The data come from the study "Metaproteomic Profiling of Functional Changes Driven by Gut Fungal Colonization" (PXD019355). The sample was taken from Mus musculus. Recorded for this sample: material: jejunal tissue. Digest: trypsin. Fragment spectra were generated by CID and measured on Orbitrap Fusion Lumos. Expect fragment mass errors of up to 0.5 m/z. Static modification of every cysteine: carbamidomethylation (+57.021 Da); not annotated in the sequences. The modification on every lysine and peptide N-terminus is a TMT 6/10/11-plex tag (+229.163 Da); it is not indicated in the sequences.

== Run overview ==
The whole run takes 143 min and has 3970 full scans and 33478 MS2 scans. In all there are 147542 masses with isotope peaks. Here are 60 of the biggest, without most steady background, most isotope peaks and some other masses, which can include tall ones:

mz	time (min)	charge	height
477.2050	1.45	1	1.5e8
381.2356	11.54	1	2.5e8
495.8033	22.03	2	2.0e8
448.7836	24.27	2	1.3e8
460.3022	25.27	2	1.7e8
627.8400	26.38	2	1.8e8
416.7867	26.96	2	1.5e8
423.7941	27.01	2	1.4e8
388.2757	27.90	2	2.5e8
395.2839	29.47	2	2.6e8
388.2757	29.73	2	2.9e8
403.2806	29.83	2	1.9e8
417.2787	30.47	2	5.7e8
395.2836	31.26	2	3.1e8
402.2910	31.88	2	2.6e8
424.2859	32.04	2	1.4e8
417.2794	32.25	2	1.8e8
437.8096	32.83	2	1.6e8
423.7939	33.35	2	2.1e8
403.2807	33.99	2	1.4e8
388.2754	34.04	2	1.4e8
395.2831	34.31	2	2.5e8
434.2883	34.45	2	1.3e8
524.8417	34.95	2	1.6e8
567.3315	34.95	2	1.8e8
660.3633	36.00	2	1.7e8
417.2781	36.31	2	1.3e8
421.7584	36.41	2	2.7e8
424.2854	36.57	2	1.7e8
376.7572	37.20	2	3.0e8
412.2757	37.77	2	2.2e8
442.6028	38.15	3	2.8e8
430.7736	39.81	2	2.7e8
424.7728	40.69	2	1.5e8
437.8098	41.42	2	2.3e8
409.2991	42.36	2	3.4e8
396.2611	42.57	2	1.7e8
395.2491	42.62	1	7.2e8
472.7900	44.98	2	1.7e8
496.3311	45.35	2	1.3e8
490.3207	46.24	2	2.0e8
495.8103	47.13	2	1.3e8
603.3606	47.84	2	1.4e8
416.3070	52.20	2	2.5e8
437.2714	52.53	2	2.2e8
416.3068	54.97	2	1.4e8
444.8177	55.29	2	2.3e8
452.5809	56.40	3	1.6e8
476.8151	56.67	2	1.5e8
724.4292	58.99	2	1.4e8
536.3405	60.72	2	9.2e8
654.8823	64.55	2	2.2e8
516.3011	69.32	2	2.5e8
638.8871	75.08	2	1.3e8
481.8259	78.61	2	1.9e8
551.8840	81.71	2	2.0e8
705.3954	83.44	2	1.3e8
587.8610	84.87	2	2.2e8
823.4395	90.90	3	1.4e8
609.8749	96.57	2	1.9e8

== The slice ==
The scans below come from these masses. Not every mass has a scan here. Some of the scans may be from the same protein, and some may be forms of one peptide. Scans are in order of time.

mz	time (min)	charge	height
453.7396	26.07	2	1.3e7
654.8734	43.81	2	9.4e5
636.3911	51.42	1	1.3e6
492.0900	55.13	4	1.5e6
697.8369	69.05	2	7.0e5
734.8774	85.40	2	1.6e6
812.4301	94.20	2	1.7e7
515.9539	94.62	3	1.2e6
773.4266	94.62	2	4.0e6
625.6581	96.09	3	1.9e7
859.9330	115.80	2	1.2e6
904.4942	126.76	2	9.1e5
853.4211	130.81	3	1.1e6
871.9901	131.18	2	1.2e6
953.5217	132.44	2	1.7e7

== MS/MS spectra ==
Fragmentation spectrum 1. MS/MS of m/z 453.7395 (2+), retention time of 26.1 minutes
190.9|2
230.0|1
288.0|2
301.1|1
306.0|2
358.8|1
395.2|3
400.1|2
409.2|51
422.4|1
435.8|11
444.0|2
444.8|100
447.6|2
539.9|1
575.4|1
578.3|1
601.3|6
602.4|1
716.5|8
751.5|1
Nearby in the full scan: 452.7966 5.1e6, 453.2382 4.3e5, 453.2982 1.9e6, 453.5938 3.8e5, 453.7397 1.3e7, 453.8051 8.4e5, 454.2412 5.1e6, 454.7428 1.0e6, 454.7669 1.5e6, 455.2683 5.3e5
Sequence: GTGGVDTA (0.70); else anything else (0.30)
Peak annotations:
- y2, 190.9
- b5, 601.3
- b6, 716.5
- precursor-H2O++, 444.8
- b5 isotope, 602.4

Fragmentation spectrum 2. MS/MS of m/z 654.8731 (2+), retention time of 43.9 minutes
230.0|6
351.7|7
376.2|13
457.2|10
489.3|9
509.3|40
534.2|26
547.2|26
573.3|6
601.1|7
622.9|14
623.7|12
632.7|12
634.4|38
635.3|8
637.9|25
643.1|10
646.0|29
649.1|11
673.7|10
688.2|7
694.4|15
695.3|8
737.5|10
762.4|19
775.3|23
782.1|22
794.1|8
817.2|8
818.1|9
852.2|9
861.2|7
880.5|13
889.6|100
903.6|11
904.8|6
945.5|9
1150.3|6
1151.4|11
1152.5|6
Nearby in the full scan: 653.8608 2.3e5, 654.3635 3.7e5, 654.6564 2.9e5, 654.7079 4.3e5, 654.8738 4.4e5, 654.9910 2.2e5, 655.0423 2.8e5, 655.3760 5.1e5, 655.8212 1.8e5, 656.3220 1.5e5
Sequence: TTDLDASK (0.95)
Peak annotations:
- y1, 376.2
- y3, 534.2
- y5, 762.4
- b3, 547.2
- b5, 775.3
- precursor-H2O++, 646.0

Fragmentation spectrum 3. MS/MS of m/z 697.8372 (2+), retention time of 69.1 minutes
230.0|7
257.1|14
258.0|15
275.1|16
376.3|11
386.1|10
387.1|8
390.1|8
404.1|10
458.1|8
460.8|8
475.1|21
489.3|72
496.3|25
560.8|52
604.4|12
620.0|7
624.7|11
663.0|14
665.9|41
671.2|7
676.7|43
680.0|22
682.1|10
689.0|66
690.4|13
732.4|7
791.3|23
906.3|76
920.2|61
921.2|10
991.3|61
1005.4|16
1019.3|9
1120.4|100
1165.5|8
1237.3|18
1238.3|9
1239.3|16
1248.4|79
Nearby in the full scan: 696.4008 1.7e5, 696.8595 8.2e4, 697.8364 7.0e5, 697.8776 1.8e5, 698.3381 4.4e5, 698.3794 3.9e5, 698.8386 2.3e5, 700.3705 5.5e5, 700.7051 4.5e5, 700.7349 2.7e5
Sequence: LSEMTEAEQQ (0.99)
Peak annotations:
- y2, 275.1
- y3, 404.1
- y4, 475.1
- b4, 690.4
- b5, 791.3
- b6, 920.2
- b7, 991.3
- b8, 1120.4
- b9, 1248.4
- y2-H2O, 257.1
- y2-NH3, 258.0
- y3-H2O, 386.1
- y4-NH3, 458.1
- precursor-H2O++, 689.0
- b6 isotope, 921.2

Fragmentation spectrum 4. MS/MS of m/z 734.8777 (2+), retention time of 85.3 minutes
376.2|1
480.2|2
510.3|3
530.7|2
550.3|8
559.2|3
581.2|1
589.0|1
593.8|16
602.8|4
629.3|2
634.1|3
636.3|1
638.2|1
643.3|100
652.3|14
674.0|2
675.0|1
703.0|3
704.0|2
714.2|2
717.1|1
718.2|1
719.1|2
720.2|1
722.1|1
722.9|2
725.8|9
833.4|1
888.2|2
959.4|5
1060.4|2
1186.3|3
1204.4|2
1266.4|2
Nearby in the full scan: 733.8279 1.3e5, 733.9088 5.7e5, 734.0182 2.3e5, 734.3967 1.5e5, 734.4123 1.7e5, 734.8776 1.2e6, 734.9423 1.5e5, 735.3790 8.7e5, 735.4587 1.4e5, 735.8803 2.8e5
Sequence: GTGGVDTAATGSVF (0.90)
Peak annotations:
- y5, 510.3
- y6, 581.2
- y7, 652.3
- b8, 888.2
- b9, 959.4
- b10, 1060.4
- b12, 1204.4
- y7-H2O, 634.1
- precursor-H2O++, 725.8

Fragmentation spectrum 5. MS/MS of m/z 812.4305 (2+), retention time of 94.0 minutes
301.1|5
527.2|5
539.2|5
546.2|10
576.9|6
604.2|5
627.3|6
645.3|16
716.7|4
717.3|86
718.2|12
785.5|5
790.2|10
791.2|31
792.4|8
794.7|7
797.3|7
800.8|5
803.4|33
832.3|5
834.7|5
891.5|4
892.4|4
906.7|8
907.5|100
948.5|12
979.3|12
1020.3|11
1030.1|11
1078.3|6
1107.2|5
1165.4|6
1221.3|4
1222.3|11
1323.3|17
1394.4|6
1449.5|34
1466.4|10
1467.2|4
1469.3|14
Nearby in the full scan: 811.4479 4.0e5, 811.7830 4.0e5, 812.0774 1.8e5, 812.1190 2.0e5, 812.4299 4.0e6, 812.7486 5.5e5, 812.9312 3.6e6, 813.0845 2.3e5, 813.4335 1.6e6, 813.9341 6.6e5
Sequence: ATGSVFDISNLDR (0.99)
Peak annotations:
- y5, 604.2
- y6, 717.3
- y7, 832.3
- y8, 979.3
- y9, 1078.3
- y10, 1165.4
- y11, 1222.3
- y12, 1323.3
- b1, 301.1
- b4, 546.2
- b5, 645.3
- b7, 907.5
- b8, 1020.3
- b9, 1107.2
- b10, 1221.3
- b12, 1449.5
- b5-H2O, 627.3
- precursor-H2O++, 803.4
- y6 isotope, 718.2

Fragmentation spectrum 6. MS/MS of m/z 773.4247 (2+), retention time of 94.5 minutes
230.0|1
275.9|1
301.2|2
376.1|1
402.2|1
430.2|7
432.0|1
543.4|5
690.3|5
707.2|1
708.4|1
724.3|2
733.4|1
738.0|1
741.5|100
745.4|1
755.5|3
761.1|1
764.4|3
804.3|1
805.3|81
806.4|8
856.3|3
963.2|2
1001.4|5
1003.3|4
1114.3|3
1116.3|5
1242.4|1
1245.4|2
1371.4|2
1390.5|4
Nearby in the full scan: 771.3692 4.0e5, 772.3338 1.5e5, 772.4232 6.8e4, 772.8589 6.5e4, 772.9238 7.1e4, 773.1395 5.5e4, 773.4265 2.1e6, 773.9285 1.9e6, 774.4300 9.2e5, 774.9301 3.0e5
Sequence: AELFDPVIQER (0.99)
Peak annotations:
- y6, 741.5
- y7, 856.3
- y8, 1003.3
- y9, 1116.3
- y10, 1245.4
- b2, 430.2
- b3, 543.4
- b4, 690.3
- b5, 805.3
- b7, 1001.4
- b8, 1114.3
- b10, 1371.4
- a2, 402.2
- precursor-H2O++, 764.4
- b5 isotope, 806.4

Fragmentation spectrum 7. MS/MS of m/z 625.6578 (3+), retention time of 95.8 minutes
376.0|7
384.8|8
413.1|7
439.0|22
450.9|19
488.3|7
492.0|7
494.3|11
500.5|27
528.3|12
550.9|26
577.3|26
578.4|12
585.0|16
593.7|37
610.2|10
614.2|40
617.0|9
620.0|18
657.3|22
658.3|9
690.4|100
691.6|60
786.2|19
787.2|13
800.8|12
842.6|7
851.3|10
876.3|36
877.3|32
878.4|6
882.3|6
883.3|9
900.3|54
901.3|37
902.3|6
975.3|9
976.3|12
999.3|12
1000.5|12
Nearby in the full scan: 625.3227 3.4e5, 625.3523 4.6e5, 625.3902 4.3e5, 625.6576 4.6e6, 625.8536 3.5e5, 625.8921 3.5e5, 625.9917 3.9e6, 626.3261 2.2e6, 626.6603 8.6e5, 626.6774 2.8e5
Sequence: SFLIWVNEEDHTR (0.99)
Peak annotations:
- y3, 413.1
- y4, 528.3
- y5, 657.3
- y6, 786.2
- y7, 900.3
- y7++, 450.9
- y8, 999.3
- y8++, 500.5
- y9++, 593.7
- b3, 577.3
- b4, 690.4
- b5, 876.3
- b6++, 488.3
- b8++, 610.2
- b11++, 800.8
- b12++, 851.3
- y6-H2O++, 384.8
- y7-H2O, 882.3
- b3 isotope, 578.4
- y5 isotope, 658.3
- y7 isotope, 901.3

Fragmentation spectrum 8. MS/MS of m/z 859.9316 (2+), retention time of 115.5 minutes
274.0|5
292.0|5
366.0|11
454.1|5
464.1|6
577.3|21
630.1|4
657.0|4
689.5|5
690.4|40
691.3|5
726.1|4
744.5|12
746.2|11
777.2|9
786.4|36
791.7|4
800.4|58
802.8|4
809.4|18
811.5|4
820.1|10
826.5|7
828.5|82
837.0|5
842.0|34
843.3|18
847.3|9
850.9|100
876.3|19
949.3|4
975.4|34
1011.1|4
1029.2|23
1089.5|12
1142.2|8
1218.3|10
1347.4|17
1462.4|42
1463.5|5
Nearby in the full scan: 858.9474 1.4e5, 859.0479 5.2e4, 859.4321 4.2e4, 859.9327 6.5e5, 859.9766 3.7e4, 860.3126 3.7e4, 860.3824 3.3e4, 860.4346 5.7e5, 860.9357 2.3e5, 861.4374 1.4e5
Compared with scan 7, this peptide measures about 156.10 Da lighter. Shared peaks include scan 7's b3, b4, b5 and b11++. Moved by the same mass: that scan's y6 to 630.1 (y5 here), y8 to 843.3 (y7 here).
Sequence: SFLIWVNEEDHT (0.99)
Peak annotations:
- y5, 630.1
- y7, 843.3
- y8, 1029.2
- y9, 1142.2
- b2, 464.1
- b3, 577.3
- b4, 690.4
- b5, 876.3
- b6, 975.4
- b7, 1089.5
- b8, 1218.3
- b9, 1347.4
- b10, 1462.4
- b11++, 800.4
- y6-H2O, 726.1
- precursor-H2O++, 850.9
- b4 isotope, 691.3
- b10 isotope, 1463.5

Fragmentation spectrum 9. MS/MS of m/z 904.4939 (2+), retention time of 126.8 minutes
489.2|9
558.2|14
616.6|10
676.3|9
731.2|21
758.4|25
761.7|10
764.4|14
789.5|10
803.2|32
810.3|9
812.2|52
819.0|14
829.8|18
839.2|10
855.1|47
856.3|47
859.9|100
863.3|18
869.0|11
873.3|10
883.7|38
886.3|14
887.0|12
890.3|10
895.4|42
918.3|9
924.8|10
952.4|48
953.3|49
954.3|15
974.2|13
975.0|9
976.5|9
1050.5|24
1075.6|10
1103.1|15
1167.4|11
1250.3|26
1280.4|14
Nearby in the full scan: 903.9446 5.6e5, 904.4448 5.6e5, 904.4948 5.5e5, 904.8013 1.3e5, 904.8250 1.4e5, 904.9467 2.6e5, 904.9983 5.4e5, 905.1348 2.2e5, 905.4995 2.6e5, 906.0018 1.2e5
Sequence: LGYILTCPSNLGTGL (0.65); else anything else (0.35)
Peak annotations:
- y8, 758.4
- y9, 918.3
- b4, 676.3
- b5, 789.5
- b6, 890.3
- b7, 1050.5
- precursor-H2O++, 895.4

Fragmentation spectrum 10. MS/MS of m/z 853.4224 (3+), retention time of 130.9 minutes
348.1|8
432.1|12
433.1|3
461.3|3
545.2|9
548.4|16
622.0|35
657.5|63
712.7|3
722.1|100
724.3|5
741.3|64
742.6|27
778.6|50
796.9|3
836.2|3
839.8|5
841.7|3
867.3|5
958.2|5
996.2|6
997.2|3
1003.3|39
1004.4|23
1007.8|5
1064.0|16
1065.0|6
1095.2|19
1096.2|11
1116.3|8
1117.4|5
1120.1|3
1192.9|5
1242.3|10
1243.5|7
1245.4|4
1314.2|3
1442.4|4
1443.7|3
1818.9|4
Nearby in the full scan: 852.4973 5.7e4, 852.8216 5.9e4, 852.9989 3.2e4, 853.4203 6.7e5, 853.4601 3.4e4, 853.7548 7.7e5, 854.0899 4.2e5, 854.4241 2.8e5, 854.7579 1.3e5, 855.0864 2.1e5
Compared with scan 6, the neutral mass is about 1012.41 Da heavier. Recurring here: that scan's y6, y8, y9 and y10. Shifted by that mass: that scan's b2 to 1442.4 (b10 here).
Sequence: DEETYEVFAELFDPVIQER (0.99)
Peak annotations:
- y3, 432.1
- y4, 545.2
- y6, 741.3
- y8, 1003.3
- y9, 1116.3
- y10, 1245.4
- b5, 867.3
- b6, 996.2
- b7, 1095.2
- b7++, 548.4
- b8, 1242.3
- b8++, 622.0
- b9++, 657.5
- b10, 1442.4
- b10++, 722.1
- b11++, 778.6
- b14++, 958.2
- b16++, 1064.0
- b10-H2O++, 712.7
- y3 isotope, 433.1
- b6 isotope, 997.2
- y8 isotope, 1004.4
- b7 isotope, 1096.2
- y9 isotope, 1117.4

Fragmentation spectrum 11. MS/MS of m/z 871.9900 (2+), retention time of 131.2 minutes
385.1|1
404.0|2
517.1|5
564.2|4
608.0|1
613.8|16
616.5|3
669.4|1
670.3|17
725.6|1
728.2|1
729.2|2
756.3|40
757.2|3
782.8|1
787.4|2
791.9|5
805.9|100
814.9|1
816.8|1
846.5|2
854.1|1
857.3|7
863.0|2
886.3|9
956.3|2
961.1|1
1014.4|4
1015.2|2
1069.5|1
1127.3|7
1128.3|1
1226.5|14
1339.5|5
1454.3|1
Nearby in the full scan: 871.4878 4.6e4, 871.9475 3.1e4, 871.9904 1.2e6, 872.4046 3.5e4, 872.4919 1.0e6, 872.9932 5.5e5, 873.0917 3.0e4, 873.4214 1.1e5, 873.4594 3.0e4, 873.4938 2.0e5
Sequence: SEVELVQLVIDGVN (0.50); else SEVELVQIVIDGVN (0.50)
Mass alone cannot separate the I and L versions.
Peak annotations, taking the likeliest candidate:
- y4, 404.0
- y5, 517.1
- y7, 729.2
- y8, 857.3
- b5, 787.4
- b6, 886.3
- b7, 1014.4
- b9, 1226.5
- b10, 1339.5
- precursor-H2O++, 863.0
- b7 isotope, 1015.2

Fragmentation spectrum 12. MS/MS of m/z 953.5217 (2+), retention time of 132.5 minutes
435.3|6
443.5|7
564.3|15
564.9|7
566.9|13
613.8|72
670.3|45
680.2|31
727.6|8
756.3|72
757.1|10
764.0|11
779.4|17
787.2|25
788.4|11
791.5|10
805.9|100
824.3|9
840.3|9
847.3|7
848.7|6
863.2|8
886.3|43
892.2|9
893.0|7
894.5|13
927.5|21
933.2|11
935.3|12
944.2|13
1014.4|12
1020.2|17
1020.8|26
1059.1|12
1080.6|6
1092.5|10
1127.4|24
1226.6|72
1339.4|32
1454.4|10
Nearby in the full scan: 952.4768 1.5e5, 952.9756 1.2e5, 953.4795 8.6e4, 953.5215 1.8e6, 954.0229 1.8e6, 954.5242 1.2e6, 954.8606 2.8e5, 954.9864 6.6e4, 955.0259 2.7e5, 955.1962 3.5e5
Sequence: SEVELVQLVIDGVNY (0.50); else SEVELVQIVIDGVNY (0.50)
Mass alone cannot separate the I and L versions.
Peak annotations, taking the likeliest candidate:
- y5, 566.9
- y6, 680.2
- y7, 779.4
- y8, 892.2
- y9, 1020.2
- b5, 787.2
- b6, 886.3
- b7, 1014.4
- b8, 1127.4
- b9, 1226.6
- b10, 1339.4
- b11, 1454.4
- precursor-H2O++, 944.2
- b5 isotope, 788.4

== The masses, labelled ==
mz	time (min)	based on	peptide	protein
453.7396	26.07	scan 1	GTGGVDTA (uncertain)	Ckmt1 (or a close relative), if the peptide is right
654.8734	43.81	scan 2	TTDLDASK	Ckmt1
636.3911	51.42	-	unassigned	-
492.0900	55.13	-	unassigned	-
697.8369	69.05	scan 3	LSEMTEAEQQ	Ckmt1
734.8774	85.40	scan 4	GTGGVDTAATGSVF	Ckmt1
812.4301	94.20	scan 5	ATGSVFDISNLDR	Ckmt1
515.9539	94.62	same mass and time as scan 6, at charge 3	AELFDPVIQER	Ckmt1
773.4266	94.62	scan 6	AELFDPVIQER	Ckmt1
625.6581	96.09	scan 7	SFLIWVNEEDHTR	Ckmt1
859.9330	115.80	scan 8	SFLIWVNEEDHT	Ckmt1
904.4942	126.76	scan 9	LGYILTCPSNLGTGL (uncertain)	Ckmt1 (or a close relative), if the peptide is right
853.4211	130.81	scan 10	DEETYEVFAELFDPVIQER	Ckmt1
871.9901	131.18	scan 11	SEVELVQLVIDGVN (I or L uncertain)	Ckmt1 (or a close relative)
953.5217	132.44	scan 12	SEVELVQLVIDGVNY (I or L uncertain)	Ckmt1 (or a close relative)

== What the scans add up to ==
- Scans 2, 3, 4, 5, 6, 7, 8, 10, 11 and 12: 10 peptides of Creatine kinase U-type, mitochondrial (Ckmt1, P30275). These scans cover residues 112-130, 142-149, 210-219, 258-270, 355-375 and 379-393 of its 418 residues. 2 of the peptides could also come from a close relative. Scans 1 and 9 may belong here too.